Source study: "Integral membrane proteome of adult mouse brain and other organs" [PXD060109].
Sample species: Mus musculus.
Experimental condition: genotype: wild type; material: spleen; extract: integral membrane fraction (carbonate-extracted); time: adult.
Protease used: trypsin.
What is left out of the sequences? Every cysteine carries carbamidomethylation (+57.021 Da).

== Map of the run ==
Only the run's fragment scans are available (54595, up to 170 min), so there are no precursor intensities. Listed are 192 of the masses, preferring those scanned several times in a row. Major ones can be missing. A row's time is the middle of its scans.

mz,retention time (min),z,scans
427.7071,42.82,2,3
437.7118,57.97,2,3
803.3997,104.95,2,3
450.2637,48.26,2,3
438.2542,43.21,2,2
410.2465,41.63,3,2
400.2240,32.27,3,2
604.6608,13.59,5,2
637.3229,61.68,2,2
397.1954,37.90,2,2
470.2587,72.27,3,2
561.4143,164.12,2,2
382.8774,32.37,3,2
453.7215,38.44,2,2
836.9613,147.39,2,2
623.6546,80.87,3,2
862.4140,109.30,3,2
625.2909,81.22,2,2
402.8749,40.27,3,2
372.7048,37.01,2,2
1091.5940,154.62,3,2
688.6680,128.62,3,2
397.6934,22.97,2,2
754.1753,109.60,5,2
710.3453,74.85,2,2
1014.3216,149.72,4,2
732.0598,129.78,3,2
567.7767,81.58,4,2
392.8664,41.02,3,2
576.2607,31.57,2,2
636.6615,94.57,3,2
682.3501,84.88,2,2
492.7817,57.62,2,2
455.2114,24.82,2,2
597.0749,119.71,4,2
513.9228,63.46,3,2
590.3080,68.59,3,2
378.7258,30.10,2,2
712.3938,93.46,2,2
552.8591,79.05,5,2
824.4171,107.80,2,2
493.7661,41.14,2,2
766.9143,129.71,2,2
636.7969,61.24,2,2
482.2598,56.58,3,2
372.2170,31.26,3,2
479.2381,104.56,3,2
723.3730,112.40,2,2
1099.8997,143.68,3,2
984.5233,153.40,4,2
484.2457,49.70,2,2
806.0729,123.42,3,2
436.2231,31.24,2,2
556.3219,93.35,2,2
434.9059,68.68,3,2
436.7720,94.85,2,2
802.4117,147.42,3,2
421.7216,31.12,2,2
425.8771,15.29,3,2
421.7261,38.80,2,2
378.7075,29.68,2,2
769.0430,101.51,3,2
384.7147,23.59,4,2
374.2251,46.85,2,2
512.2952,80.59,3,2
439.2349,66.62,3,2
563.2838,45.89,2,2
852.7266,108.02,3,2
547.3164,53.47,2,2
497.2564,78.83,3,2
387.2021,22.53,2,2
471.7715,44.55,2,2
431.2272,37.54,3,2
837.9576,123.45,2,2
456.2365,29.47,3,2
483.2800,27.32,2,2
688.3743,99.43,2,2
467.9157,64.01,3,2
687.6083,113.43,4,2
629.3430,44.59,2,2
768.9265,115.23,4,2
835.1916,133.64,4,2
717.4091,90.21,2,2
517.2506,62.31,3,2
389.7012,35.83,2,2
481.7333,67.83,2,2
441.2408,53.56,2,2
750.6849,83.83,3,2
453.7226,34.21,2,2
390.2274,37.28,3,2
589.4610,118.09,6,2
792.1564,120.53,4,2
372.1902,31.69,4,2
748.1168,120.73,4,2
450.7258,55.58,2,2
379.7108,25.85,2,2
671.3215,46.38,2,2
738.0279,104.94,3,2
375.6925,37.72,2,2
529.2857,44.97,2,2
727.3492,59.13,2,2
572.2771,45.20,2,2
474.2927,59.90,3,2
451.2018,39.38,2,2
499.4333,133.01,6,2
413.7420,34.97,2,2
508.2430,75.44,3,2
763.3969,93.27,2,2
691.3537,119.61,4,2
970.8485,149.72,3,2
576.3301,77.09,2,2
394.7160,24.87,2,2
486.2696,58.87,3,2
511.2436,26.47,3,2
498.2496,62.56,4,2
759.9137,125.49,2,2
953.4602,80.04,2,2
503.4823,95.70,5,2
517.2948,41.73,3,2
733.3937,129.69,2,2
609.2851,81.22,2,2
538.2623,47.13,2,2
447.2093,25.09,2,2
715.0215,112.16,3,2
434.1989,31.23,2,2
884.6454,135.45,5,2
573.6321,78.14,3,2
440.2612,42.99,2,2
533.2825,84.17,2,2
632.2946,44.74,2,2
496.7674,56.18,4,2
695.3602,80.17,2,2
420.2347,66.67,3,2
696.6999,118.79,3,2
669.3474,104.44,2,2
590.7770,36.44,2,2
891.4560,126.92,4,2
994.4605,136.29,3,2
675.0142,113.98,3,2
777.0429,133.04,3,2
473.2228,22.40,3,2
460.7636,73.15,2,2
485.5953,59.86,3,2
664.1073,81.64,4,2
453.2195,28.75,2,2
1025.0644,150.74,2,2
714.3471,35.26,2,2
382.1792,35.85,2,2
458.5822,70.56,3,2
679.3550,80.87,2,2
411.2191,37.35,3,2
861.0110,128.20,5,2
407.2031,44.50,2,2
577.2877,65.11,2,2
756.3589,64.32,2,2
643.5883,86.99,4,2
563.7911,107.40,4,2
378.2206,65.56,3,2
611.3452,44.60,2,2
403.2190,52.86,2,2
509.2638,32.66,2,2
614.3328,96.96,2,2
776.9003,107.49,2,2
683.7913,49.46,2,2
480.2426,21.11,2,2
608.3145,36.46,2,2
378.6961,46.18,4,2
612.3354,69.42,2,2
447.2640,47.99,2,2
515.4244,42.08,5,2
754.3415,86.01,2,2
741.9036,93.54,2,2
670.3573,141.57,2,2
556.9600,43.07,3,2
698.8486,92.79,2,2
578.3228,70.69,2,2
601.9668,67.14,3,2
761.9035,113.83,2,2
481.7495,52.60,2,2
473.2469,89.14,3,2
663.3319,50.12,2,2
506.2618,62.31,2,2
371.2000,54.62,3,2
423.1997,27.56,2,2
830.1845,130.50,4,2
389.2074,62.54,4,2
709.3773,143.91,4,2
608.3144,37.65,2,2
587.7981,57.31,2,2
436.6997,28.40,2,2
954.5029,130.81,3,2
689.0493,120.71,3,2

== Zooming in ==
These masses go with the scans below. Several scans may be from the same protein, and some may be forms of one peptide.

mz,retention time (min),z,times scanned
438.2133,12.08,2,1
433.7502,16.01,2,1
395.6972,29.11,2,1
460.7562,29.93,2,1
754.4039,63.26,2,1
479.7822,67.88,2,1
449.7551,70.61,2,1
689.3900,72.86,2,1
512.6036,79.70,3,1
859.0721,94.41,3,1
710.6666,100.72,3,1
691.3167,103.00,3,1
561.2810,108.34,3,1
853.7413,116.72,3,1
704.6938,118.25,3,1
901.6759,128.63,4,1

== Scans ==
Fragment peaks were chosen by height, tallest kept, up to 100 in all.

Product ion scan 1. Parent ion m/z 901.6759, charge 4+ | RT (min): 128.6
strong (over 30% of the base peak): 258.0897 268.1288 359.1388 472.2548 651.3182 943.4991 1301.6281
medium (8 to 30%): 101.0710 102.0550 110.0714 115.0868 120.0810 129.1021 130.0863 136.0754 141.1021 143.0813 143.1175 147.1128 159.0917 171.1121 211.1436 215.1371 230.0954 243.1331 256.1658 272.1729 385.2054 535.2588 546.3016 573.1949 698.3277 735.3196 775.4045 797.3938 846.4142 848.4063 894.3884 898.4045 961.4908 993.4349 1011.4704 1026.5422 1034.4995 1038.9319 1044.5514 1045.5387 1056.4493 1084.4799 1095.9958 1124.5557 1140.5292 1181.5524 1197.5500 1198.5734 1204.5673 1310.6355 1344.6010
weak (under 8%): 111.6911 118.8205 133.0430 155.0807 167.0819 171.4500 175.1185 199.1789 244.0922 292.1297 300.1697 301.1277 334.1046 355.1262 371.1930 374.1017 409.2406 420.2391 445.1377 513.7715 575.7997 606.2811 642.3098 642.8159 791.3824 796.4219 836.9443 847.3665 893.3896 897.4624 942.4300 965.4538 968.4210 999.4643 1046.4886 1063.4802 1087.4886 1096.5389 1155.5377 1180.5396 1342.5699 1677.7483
Peak annotations: y1 +K at 147.1128, y3 +YV at 409.2406, y4 +H at 546.3016, y6 +TQ at 775.4045, y8 +PA at 943.4991, y8^2 at 472.2548, y9 +T at 1044.5514, y10 +C at 1204.5673, y11 +P at 1301.6281, y11^2 at 651.3182, b2 +AA at 143.0813, b3 +L at 256.1658, b4 +E at 385.2054, b9 at 993.4349, b11 +WY at 1342.5699, b17^2 at 1038.9319, y1-18 at 129.1021, y1-17 at 130.0863, y9-18 at 1026.5422, y9-18^2 at 513.7715, y11-18^2 at 642.3098, y11-17^2 at 642.8159, a2 at 115.0868, int GP at 155.0807, int IP at 211.1436, int LE-28 at 215.1371, int PC-28 at 230.0954, int LE at 243.1331, int QD at 244.0922, int PC at 258.0897, int HY at 301.1277, int DM[Oxidation]A at 334.1046, int PCT at 359.1388, int LEQ at 371.1930, int PATQH at 535.2588, int PATQHY at 698.3277, int PHWQEI at 791.3824, imm Q at 101.0710, imm E at 102.0550, imm H at 110.0714, imm F at 120.0810, imm C(cam) at 133.0430, imm Y at 136.0754, imm W at 159.0917
Interpretation: AALEQDM[Oxidation]AFWYGPHWQEIIPCTPATQHYVK (0.90)
Protein: Heme oxygenase 1 (Hmox1, P14901)

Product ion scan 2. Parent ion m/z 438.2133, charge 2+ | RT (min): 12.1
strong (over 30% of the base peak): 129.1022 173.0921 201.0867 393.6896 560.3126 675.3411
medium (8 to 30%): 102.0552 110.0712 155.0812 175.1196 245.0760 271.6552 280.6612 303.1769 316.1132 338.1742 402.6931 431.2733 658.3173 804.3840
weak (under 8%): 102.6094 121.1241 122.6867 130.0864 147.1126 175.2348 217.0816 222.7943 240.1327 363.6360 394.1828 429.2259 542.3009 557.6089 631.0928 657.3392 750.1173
Peak annotations: y1 +R at 175.1196, y2 +Q at 303.1769, y3 +K at 431.2733, y4 +E at 560.3126, y4^2 at 280.6612, y5 +D at 675.3411, y5^2 at 338.1742, y6 +E at 804.3840, y6^2 at 402.6931, b2 +AE at 201.0867, b3 +D at 316.1132, y4-18 at 542.3009, y4-18^2 at 271.6552, y5-17 at 658.3173, y6-18^2 at 393.6896, y6-17^2 at 394.1828, a2 at 173.0921, int ED-28 at 217.0816, int ED at 245.0760, imm E at 102.0552
Interpretation: AEDEKQR (0.99)
Protein: Heat shock cognate 71 kDa protein (Hspa8, P63017) (or a close relative)

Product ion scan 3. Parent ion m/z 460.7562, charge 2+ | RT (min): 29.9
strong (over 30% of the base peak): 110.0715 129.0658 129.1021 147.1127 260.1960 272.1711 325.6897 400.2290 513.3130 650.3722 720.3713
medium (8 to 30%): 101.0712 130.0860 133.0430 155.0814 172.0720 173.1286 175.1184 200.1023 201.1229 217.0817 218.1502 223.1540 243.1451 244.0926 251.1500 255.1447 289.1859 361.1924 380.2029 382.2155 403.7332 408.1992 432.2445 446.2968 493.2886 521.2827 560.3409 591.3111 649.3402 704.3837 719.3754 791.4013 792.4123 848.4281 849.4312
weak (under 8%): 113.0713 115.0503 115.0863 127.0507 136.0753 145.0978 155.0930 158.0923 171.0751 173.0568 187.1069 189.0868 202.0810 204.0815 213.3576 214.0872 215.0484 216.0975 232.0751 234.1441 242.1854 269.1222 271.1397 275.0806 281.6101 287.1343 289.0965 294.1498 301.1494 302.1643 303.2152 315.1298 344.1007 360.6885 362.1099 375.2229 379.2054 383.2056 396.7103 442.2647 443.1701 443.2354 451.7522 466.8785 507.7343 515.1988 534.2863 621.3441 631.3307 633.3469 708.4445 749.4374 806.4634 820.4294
Peak annotations: none
Interpretation: unknown
Some peaks fit a peptide that may have been co-isolated: AGACNSVIK (2+), giving b2 at 129.0658, y1 at 147.1127, b3 at 200.1023, y2 at 260.1960, y4 at 446.2968, y5 at 560.3409, y6 at 720.3713, y8 at 848.4281

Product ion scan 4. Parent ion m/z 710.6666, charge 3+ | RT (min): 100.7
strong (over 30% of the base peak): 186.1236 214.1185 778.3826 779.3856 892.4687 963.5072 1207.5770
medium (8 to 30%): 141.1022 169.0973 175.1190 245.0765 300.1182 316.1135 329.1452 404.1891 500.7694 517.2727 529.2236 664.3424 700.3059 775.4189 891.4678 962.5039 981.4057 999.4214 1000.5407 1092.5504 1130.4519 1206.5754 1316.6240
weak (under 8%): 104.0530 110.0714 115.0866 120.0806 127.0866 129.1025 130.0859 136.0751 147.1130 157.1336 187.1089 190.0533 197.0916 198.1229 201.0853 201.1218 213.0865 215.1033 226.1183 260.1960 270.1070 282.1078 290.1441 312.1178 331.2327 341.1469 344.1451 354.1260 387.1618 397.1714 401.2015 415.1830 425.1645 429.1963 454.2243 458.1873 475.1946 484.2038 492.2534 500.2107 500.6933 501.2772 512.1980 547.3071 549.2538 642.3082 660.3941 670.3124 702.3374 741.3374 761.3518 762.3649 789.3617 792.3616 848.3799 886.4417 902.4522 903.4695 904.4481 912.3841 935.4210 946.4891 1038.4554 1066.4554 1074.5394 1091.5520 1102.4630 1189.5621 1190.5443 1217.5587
Peak annotations: y1 +K at 147.1130, y2 +L at 260.1960, y3 +A at 331.2327, y5 +SE at 547.3071, y6 +L at 660.3941, y7 +D at 775.4189, y8 +Q at 903.4695, y9 +P at 1000.5407, y9^2 at 500.7694, b1 +[Acetyl]-M[Oxidation] at 190.0533, b3 +ER at 475.1946, b5 +PQ at 700.3059, b7 +PD at 912.3841, b8 +S at 999.4214, b8^2 at 500.2107, b9 +M at 1130.4519, y1-18 at 129.1025, y1-17 at 130.0859, y8-17 at 886.4417, y9-17^2 at 492.2534, y12-17 at 1316.6240, b8-64 at 935.4210, b8-18 at 981.4057, b9-64 at 1066.4554, a9 at 1102.4630, imm M at 104.0530
Interpretation: [Acetyl]-M[Oxidation]ERPQPDSMPQDLSEALK (0.99)
Protein: Heme oxygenase 1 (Hmox1, P14901)
Probably co-isolated: NVDEAINFINDR (2+), giving y1 at 175.1190, b2 at 214.1185, y2 at 290.1441, b3 at 329.1452, y3 at 404.1891, b4 at 458.1873, y4 at 517.2727, b5 at 529.2236, b6 at 642.3082, y5 at 664.3424, y6 at 778.3826, y7 at 891.4678, y8 at 962.5039, y9 at 1091.5520, y10 at 1206.5754

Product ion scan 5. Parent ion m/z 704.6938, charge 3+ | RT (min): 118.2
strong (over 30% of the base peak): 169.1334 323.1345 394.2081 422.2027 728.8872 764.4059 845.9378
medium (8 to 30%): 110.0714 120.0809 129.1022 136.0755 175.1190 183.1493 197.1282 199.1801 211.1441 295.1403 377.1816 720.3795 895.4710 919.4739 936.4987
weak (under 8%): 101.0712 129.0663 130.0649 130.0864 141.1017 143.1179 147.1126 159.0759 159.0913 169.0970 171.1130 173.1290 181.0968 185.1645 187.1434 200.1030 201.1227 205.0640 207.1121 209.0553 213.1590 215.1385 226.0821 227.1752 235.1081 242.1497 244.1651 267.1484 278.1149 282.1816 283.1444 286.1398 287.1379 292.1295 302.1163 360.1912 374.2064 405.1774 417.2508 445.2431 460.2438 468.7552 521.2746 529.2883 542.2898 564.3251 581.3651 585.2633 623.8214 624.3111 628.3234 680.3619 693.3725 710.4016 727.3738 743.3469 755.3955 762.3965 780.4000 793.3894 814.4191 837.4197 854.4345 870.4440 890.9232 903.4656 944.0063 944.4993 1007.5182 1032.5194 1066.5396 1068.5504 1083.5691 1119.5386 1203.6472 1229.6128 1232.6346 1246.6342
Peak annotations: y1 +R at 175.1190, y4 +LHR at 581.3651, y5 +E at 710.4016, y7 +PE at 936.4987, y7^2 at 468.7552, y8 +F at 1083.5691, y8^2 at 542.2898, y9 +Y at 1246.6342, y9^2 at 623.8214, y10^2 +L at 680.3619, y11^2 +P at 728.8872, y12^2 +A at 764.4059, y13^2 +Y at 845.9378, y14^2 +V at 895.4710, y15^2 +P at 944.0063, b2 +[Gln->pyro-Glu]-QN at 226.0821, b3 +P at 323.1345, b4 +V at 422.2027, b5 +Y at 585.2633, y5-17 at 693.3725, y7-17 at 919.4739, y7-17^2 at 460.2438, y8-17 at 1066.5396, y9-17 at 1229.6128, y11-17^2 at 720.3795, y12-18^2 at 755.3955, y13-17^2 at 837.4197, b2-17 at 209.0553, b4-17 at 405.1774, a3 at 295.1403, a4 at 394.2081, int AP-28 at 141.1017, int AP at 169.0970, int PV-28 at 169.1334, int PL-28 at 183.1493, int PV at 197.1282, int YA-28 at 207.1121, int PL at 211.1441, int YA at 235.1081, int APL at 282.1816, int PVY at 360.1912, int PLY at 374.2064, int YAPL at 445.2431, int PLYF at 521.2746, imm Q at 101.0712, imm H at 110.0714, imm F at 120.0809, imm Y at 136.0755
Interpretation: [Gln->pyro-Glu]-QNPVYAPLYFPEELHRR (0.99)
Protein: Heme oxygenase 1 (Hmox1, P14901)

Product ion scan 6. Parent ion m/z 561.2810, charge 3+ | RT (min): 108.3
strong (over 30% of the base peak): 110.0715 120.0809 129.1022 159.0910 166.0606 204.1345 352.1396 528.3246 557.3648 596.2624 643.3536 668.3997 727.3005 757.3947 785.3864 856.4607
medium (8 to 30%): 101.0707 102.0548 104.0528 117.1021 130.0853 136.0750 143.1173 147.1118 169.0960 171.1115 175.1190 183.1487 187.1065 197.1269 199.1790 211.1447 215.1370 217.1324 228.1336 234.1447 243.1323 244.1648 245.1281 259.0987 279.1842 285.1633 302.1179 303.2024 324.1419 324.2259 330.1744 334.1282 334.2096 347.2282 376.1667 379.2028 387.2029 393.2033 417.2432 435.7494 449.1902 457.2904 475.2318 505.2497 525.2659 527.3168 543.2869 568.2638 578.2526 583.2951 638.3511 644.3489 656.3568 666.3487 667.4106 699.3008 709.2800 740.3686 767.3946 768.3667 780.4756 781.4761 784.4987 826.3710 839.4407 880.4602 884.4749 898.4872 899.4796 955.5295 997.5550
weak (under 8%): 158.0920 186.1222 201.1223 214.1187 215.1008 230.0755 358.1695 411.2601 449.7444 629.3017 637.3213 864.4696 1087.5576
Peak annotations: y1 +K at 147.1118, y2 +P at 244.1648, y4 +GR at 457.2904, y5 +A at 528.3246, y6 +D at 643.3536, y7 +N at 757.3947, y7^2 at 379.2028, y8 +V at 856.4607, y9 +V at 955.5295, b1 +[Formyl]-H at 166.0606, b2 +W at 352.1396, b3 +P at 449.1902, b4 +F at 596.2624, b5 +M at 727.3005, b6 +V at 826.3710, b13^2 at 768.3667, y1-18 at 129.1022, y1-17 at 130.0853, y7-17 at 740.3686, y8-17 at 839.4407, b2-18 at 334.1282, b4-18 at 578.2526, a2 at 324.1419, a4 at 568.2638, a5 at 699.3008, int PFM at 376.1667, imm M at 104.0528, imm H at 110.0715, imm F at 120.0809, imm W at 159.0910
Interpretation: [Formyl]-HWPFMVVNDAGRPK (0.90)
Protein: Heat shock cognate 71 kDa protein (Hspa8, P63017)

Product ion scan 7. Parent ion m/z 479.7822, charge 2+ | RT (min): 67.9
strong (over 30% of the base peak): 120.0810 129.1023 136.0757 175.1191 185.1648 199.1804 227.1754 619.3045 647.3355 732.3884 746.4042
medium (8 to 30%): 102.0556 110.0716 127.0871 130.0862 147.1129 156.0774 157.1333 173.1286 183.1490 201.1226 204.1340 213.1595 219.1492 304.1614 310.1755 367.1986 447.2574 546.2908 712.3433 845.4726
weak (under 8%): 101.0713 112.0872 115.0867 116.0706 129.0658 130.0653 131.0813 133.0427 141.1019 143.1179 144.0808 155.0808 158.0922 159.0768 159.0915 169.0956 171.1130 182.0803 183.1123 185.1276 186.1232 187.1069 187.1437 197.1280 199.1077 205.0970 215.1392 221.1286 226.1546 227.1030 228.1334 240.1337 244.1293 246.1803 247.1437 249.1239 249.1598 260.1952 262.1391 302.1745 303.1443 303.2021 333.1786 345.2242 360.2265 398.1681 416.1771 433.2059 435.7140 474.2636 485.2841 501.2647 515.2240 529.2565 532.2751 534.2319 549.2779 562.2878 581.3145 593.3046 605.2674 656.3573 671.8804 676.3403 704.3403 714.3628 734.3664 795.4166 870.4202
Peak annotations: y1 +R at 175.1191, y2 +E at 304.1614, y3 +E at 433.2059, y4 +I at 546.2908, y5 +T at 647.3355, y6 +V at 746.4042, y7 +V at 845.4726, b2 +LV at 213.1595, y1-17 at 158.0922, y3-17 at 416.1771, y4-17 at 529.2565, a2 at 185.1648, imm E at 102.0556, imm R-17 at 112.0872
Interpretation: LVVTIEER (0.99)
Protein: Guanylate-binding protein 3 (Gbp3, Q61107)

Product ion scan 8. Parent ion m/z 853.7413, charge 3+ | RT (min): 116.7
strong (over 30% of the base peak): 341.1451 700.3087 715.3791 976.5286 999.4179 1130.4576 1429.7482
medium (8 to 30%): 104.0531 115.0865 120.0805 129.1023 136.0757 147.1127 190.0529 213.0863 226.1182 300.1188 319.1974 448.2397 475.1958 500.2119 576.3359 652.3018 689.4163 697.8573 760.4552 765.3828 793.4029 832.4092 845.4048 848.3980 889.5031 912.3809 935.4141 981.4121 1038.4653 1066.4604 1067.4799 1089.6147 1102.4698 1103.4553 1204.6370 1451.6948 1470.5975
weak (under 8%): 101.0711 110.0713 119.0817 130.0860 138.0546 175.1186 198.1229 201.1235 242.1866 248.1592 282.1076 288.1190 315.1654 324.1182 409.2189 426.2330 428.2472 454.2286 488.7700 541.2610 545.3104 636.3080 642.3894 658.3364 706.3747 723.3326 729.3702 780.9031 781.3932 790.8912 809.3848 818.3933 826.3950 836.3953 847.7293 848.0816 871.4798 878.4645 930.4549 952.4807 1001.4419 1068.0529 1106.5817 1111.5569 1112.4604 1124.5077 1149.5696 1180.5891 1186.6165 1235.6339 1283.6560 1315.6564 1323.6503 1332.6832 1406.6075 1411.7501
Compared with scan 4, the neutral mass is about 429.22 Da heavier. The peaks in common include scan 4's b1, b3, b5, b7, b8, b8^2, b9 and y1. Shifted by that mass: that scan's y2 to 689.4163 (y6 here), y3 to 760.4552 (y7 here), y5 to 976.5286 (y9 here), y6 to 1089.6147 (y10 here), y7 to 1204.6370 (y11 here).
Peak annotations: y1 +K at 147.1127, y2 +T at 248.1592, y3 +A at 319.1974, y4 +E at 448.2397, y5 +K at 576.3359, y6 +L at 689.4163, y7 +A at 760.4552, y8 +E at 889.5031, y9 +S at 976.5286, y9^2 at 488.7700, y10 +L at 1089.6147, y10^2 at 545.3104, y11 +D at 1204.6370, y13 +PQ at 1429.7482, y13^2 at 715.3791, y14^2 +M at 780.9031, y17^2 +PDS at 930.4549, b1 +[Acetyl]-M[Oxidation] at 190.0529, b3 +ER at 475.1958, b5 +PQ at 700.3087, b7 +PD at 912.3809, b8 +S at 999.4179, b8^2 at 500.2119, b9 +M at 1130.4576, b12 +PQD at 1470.5975, y1-18 at 129.1023, y1-17 at 130.0860, y8-18 at 871.4798, y12-17^2 at 658.3364, y13-18 at 1411.7501, y13-18^2 at 706.3747, b5-64 at 636.3080, b8-64 at 935.4141, b8-18 at 981.4121, b9-64 at 1066.4604, b12-64 at 1406.6075, a9 at 1102.4698, precursor-64^3 at 832.4092, precursor-18^3 at 847.7293, int PQ-28 at 198.1229, int LS at 201.1235, int PD at 213.0863, int PQ at 226.1182, int LK at 242.1866, int PDS-18 at 282.1076, int SEA at 288.1190, int PDS at 300.1188, int QPD at 341.1451, int PQDL at 454.2286, int PQDLS at 541.2610, imm Q at 101.0711, imm M at 104.0531
Interpretation: [Acetyl]-M[Oxidation]ERPQPDSMPQDLSEALKEATK (0.99)
Protein: Heme oxygenase 1 (Hmox1, P14901)

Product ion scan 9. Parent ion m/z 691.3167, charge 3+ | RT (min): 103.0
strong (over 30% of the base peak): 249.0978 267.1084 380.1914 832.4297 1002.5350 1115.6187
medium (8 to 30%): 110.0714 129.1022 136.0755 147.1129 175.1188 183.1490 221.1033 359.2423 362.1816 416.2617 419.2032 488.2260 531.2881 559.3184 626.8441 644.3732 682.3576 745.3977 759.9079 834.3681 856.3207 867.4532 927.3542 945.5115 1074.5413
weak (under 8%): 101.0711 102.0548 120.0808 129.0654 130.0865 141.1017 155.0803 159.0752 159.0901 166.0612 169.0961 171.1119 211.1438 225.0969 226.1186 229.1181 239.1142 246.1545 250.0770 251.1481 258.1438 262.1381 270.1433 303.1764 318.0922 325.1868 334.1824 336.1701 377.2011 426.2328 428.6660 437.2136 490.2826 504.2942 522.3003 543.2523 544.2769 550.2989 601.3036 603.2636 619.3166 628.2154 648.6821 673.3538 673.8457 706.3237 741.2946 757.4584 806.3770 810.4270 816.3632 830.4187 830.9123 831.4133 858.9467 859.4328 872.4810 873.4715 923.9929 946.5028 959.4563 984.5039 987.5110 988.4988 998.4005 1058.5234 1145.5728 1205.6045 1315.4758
Peak annotations: y1 +R at 175.1188, y2 +Q at 303.1764, y3 +L at 416.2617, y4 +D at 531.2881, y5 +L at 644.3732, y6 +L at 757.4584, y7 +D at 872.4810, y8 +D at 987.5110, y9 +S at 1074.5413, y10 +A at 1145.5728, b2 +SH at 225.0969, b5 +ENC at 628.2154, b6 +L at 741.2946, b7 +D at 856.3207, b7^2 at 428.6660, b8 +A at 927.3542, b9 +A at 998.4005, b12 +SDD at 1315.4758, imm Q at 101.0711, imm E at 102.0548, imm H at 110.0714
Interpretation: SHENCLDAASDDLLDLQR (0.99)
Protein: PH and SEC7 domain-containing protein 4 (Psd4, Q8BLR5)
Probably co-isolated: EHLGLSWAELAR (2+), giving y2 at 246.1545, b2 at 267.1084, y3 at 359.2423, b3 at 380.1914, b4 at 437.2136, b5 at 550.2989, y5 at 559.3184, y6 at 745.3977, y7 at 832.4297, y8 at 945.5115, y9 at 1002.5350, y10 at 1115.6187

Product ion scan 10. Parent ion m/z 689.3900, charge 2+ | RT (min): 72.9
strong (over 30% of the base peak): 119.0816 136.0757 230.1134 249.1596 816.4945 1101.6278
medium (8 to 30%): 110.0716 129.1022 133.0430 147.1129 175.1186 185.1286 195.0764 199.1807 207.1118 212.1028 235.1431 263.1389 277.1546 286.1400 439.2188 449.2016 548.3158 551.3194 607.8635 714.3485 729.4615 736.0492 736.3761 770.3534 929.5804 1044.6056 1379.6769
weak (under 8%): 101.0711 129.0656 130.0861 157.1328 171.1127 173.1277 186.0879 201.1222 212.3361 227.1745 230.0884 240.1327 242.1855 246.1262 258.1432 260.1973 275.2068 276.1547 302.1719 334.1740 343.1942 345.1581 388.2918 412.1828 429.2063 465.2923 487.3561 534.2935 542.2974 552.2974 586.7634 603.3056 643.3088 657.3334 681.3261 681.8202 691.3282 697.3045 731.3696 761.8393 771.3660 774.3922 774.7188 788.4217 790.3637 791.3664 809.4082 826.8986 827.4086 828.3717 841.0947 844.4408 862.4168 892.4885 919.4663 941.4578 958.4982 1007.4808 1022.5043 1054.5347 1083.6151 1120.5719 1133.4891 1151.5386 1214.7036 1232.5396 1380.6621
Peak annotations: y1 +K at 147.1129, y2 +K at 275.2068, y3 +L at 388.2918, y4 +V at 487.3561, y7 +GGQ at 729.4615, y8 +S at 816.4945, y9 +L at 929.5804, y9^2 at 465.2923, y10 +D at 1044.6056, y11 +G at 1101.6278, y11^2 at 551.3194, y12 +L at 1214.7036, y12^2 at 607.8635, b2 +YL at 277.1546, b3 +G at 334.1740, b4 +D at 449.2016, y1-18 at 129.1022, y1-17 at 130.0861, y11-18 at 1083.6151, a2 at 249.1596, int LG at 171.1127, int LS-28 at 173.1277, int GQ at 186.0879, int LS at 201.1222, int LSG-18 at 240.1327, int LK at 242.1855, int LSG at 258.1432, int LGD at 286.1400, imm Q at 101.0711, imm Y at 136.0757
Interpretation: YLGDLSGGQVLKK (0.99)
Protein: Heme oxygenase 1 (Hmox1, P14901)

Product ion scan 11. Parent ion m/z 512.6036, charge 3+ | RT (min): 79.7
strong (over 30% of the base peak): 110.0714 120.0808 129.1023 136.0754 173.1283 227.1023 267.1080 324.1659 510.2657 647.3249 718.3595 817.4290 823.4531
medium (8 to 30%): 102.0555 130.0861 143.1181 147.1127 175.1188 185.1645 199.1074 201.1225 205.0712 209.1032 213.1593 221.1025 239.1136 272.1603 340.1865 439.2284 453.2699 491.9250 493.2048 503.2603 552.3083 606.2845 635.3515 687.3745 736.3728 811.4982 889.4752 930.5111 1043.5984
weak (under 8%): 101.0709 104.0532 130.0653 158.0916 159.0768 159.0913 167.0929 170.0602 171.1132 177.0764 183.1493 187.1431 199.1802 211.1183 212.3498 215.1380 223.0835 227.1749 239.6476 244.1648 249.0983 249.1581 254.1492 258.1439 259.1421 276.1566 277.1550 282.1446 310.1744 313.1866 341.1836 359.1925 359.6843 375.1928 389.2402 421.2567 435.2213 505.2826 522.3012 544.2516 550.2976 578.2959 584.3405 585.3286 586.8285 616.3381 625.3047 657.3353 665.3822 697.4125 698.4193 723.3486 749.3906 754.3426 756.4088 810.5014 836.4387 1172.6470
Peak annotations: y1 +R at 175.1188, y3 +YT at 439.2284, y4 +A at 510.2657, y5 +H at 647.3249, y5^2 at 324.1659, y6 +A at 718.3595, y6^2 at 359.6843, y7 +V at 817.4290, y8 +L at 930.5111, y9 +L at 1043.5984, y9^2 at 522.3012, y10 +E at 1172.6470, y10^2 at 586.8285, y11^2 +P at 635.3515, b2 +[Formyl]-TH at 267.1080, b4 +PE at 493.2048, b5 +L at 606.2845, b8 +LVA at 889.4752, y1-17 at 158.0916, y2-17 at 259.1421, b2-18 at 249.0983, a1 at 102.0555, a2 at 239.1136, a5 at 578.2959, int VA-28 at 143.1181, int VA at 171.1132, int LV-28 at 185.1645, int PE-28 at 199.1074, int LL-28 at 199.1802, int AH at 209.1032, int LV at 213.1593, int PE at 227.1023, int LL at 227.1749, int PEL at 340.1865, int LVAH at 421.2567, int PELL at 453.2699, imm H at 110.0714, imm Y at 136.0754
Interpretation: [Formyl]-THPELLVAHAYTR (0.80); T[Formyl]HPELLVAHAYTR (0.10); another sequence or form (0.10)
The doubt is over which residue is modified.
Protein: Heme oxygenase 1 (Hmox1, P14901)

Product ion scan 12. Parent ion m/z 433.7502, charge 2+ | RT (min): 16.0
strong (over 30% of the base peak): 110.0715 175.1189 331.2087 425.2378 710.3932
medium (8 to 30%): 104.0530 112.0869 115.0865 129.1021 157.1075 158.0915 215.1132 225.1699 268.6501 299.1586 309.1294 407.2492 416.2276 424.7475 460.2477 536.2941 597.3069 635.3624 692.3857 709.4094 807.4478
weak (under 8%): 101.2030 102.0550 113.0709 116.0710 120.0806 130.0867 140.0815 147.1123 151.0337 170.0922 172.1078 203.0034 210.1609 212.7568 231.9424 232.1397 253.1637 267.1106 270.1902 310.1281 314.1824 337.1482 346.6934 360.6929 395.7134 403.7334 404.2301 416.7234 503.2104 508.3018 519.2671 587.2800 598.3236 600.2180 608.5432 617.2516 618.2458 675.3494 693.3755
Peak annotations: y1 +R at 175.1189, y2 +G at 232.1397, y3 +V at 331.2087, y4 +E at 460.2477, y5 +H at 597.3069, y5^2 at 299.1586, y6 +L at 710.3932, b2 +RL at 270.1902, b3 +H at 407.2492, b4 +E at 536.2941, b4^2 at 268.6501, b5 +V at 635.3624, b6 +G at 692.3857, b6^2 at 346.6934, y1-18 at 157.1075, y1-17 at 158.0915, y2-17 at 215.1132, y3-17 at 314.1824, y6-17 at 693.3755, b2-17 at 253.1637, b4-17 at 519.2671, b6-17 at 675.3494, a4 at 508.3018, precursor-18^2 at 424.7475, precursor-17^2 at 425.2378, int HE at 267.1106, imm E at 102.0550, imm H at 110.0715, imm R-17 at 112.0869
Interpretation: RLHEVGR (0.99)
Protein: Heme oxygenase 1 (Hmox1, P14901)

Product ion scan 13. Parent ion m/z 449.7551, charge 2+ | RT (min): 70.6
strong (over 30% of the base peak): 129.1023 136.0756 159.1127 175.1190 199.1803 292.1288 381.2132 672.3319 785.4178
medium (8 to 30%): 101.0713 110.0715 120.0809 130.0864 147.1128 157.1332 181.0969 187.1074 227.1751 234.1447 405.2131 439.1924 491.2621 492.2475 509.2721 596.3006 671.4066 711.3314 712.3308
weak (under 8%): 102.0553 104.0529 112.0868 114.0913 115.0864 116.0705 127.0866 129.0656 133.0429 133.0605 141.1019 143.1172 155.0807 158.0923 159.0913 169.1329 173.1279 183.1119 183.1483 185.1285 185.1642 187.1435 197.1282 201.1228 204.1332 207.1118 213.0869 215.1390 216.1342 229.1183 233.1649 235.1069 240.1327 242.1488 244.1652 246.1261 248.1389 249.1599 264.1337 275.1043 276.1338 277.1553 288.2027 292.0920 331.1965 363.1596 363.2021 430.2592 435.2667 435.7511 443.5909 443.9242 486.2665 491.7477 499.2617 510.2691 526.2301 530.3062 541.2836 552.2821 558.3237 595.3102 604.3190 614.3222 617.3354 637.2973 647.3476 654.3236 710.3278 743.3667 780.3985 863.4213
Peak annotations: y1 +K at 147.1128, y2 +S at 234.1447, y3 +F at 381.2132, y4 +Q at 509.2721, y5 +Y at 672.3319, y6 +L at 785.4178, b2 +IL at 227.1751, y1-18 at 129.1023, y1-17 at 130.0864, y2-18 at 216.1342, y3-18 at 363.2021, y4-18 at 491.2621, y4-17 at 492.2475, y5-18 at 654.3236, a2 at 199.1803, int FS-28 at 207.1118, int FS at 235.1069, int QF-28 at 248.1389, int LY-28 at 249.1599, int YQ-28 at 264.1337, int QF at 276.1338, int LY at 277.1553, int YQ at 292.1288, int LYQ at 405.2131, int YQFS at 526.2301, int LYQF at 552.2821, imm Q at 101.0713, imm F at 120.0809, imm Y at 136.0756
Interpretation: ILYQFSK (0.99)
Protein: PH and SEC7 domain-containing protein 4 (Psd4, Q8BLR5)

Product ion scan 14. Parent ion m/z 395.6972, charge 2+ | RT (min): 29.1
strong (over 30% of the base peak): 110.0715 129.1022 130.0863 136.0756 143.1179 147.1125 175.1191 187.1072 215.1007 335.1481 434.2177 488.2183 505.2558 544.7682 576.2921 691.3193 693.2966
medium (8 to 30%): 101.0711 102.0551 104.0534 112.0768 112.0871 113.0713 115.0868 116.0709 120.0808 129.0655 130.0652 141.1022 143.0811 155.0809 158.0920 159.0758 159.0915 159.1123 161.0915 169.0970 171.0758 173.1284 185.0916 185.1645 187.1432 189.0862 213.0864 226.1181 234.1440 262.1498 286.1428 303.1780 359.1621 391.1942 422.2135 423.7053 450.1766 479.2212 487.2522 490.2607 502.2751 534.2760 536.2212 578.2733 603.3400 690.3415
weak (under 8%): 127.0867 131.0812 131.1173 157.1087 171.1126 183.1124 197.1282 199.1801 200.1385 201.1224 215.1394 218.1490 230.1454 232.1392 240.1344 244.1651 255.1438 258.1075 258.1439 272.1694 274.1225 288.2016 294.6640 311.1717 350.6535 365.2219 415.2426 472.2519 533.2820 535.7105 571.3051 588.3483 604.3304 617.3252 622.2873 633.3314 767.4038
Peak annotations: y1 +R at 175.1191, y2 +G at 232.1392, y3 +A at 303.1780, y4 +M at 434.2177, y5 +A at 505.2558, y6 +A at 576.2921, y7 +D at 691.3193, b2 +VD at 215.1007, b3 +A at 286.1428, b5 +AM at 488.2183, y1-18 at 157.1087, y1-17 at 158.0920, a2 at 187.1072, a3 at 258.1439, int DAA at 258.1075, int AAM at 274.1225, imm M at 104.0534, imm R-17 at 112.0871
Interpretation: VDAAMAGR (0.99)
Protein: Vitronectin (Vtn, P29788)

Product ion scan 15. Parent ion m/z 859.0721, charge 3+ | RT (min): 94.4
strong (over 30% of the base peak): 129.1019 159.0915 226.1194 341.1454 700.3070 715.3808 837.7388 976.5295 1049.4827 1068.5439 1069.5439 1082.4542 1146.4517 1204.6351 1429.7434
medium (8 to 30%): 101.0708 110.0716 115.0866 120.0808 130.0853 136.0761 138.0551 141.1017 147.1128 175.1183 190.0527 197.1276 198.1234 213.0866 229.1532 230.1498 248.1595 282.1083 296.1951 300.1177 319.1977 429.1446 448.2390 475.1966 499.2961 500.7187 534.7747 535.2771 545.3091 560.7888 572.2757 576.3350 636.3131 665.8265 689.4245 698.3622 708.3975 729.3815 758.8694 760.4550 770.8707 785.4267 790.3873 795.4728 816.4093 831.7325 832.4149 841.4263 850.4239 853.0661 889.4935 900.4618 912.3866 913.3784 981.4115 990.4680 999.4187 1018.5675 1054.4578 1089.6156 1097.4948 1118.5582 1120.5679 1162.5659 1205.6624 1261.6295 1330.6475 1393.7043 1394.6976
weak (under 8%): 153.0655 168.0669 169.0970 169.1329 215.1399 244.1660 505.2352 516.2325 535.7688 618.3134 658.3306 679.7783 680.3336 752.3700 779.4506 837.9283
Compared with scan 8, this peptide measures about 15.99 Da heavier. Shared peaks include scan 8's y7, y8, y9, y10, y10^2, y11, y13 and y13^2. Moved by the same mass: scan 8's b9 to 1146.4517.
Peak annotations: y1 +K at 147.1128, y2 +T at 248.1595, y3 +A at 319.1977, y4 +E at 448.2390, y5 +K at 576.3350, y6 +L at 689.4245, y7 +A at 760.4550, y8 +E at 889.4935, y9 +S at 976.5295, y10 +L at 1089.6156, y10^2 at 545.3091, y11 +D at 1204.6351, y13 +PQ at 1429.7434, y13^2 at 715.3808, y15^2 +SM[Oxidation] at 832.4149, b1 +[Acetyl]-M[Oxidation] at 190.0527, b3 +ER at 475.1966, b5 +PQ at 700.3070, b7 +PD at 912.3866, b8 +S at 999.4187, b9 +M[Oxidation] at 1146.4517, y1-18 at 129.1019, y1-17 at 130.0853, y2-18 at 230.1498, b5-64 at 636.3131, b8-18 at 981.4115, b9-64 at 1082.4542, precursor-64^3 at 837.7388, precursor-18^3 at 853.0661, int PDS-18 at 282.1083, int PDS at 300.1177, int QPD at 341.1454, imm Q at 101.0708
Interpretation: [Acetyl]-M[Oxidation]ERPQPDSM[Oxidation]PQDLSEALKEATK (0.99)
Protein: Heme oxygenase 1 (Hmox1, P14901)

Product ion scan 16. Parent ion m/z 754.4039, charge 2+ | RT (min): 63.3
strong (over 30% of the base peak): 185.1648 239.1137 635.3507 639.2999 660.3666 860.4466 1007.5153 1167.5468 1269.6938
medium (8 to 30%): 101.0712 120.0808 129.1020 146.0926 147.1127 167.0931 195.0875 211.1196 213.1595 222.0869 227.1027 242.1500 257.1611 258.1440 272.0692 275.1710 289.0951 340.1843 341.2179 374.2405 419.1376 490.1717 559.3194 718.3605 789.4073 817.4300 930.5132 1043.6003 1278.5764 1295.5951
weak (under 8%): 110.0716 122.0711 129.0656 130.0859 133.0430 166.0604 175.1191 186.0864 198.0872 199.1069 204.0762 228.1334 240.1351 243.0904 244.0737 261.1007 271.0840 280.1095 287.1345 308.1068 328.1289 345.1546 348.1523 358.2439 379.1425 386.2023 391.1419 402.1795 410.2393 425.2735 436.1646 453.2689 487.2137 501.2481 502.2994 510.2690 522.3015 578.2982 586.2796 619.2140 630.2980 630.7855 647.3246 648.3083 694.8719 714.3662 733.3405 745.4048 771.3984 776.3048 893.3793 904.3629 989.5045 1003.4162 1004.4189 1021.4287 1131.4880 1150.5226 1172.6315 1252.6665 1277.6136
Peak annotations: y1 +R at 175.1191, y4 +AYT at 510.2690, y5 +H at 647.3246, y6 +A at 718.3605, y7 +V at 817.4300, y8 +L at 930.5132, y9 +L at 1043.6003, y9^2 at 522.3015, y10 +E at 1172.6315, y11 +P at 1269.6938, y11^2 at 635.3507, b2 +TH at 239.1137, b5 +PEL at 578.2982, y5-17 at 630.2980, y11-17 at 1252.6665, y12-18^2 at 694.8719, a2 at 211.1196, precursor-18^2 at 745.4048, int PEL at 340.1843, int PELL at 453.2689, imm H at 110.0716
Interpretation: THPELLVAHAYTR (0.99)
Protein: Heme oxygenase 1 (Hmox1, P14901)

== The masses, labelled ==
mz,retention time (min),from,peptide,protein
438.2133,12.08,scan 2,AEDEKQR,Hspa8 (or a close relative)
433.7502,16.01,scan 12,RLHEVGR,Hmox1
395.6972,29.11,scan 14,VDAAMAGR,Vtn
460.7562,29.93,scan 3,unassigned,-
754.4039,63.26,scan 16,THPELLVAHAYTR,Hmox1
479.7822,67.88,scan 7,LVVTIEER,Gbp3
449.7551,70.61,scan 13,ILYQFSK,Psd4
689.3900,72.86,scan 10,YLGDLSGGQVLKK,Hmox1
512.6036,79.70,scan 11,[Formyl]-THPELLVAHAYTR (site uncertain),Hmox1
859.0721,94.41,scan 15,[Acetyl]-M[Oxidation]ERPQPDSM[Oxidation]PQDLSEALKEATK,Hmox1
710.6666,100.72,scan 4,[Acetyl]-M[Oxidation]ERPQPDSMPQDLSEALK,Hmox1
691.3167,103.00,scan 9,SHENCLDAASDDLLDLQR,Psd4
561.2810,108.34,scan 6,[Formyl]-HWPFMVVNDAGRPK,Hspa8
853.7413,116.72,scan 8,[Acetyl]-M[Oxidation]ERPQPDSMPQDLSEALKEATK,Hmox1
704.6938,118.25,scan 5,[Gln->pyro-Glu]-QNPVYAPLYFPEELHRR,Hmox1
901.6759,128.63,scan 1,AALEQDM[Oxidation]AFWYGPHWQEIIPCTPATQHYVK,Hmox1

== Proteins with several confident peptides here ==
- Scans 1, 4, 5, 8, 10, 11, 12, 15 and 16: 7 peptides of Heme oxygenase 1 (Hmox1, P14901). These scans cover residues 1-22 and 70-149 of its 289 residues.
- Scans 2 and 6: 2 peptides of Heat shock cognate 71 kDa protein (Hspa8, P63017). These scans cover residues 89-102 and 527-533 of its 646 residues. 1 of the peptides could also come from a close relative.
- Scans 9 and 13: 2 peptides of PH and SEC7 domain-containing protein 4 (Psd4, Q8BLR5). These scans cover residues 608-614 and 878-895 of its 1005 residues.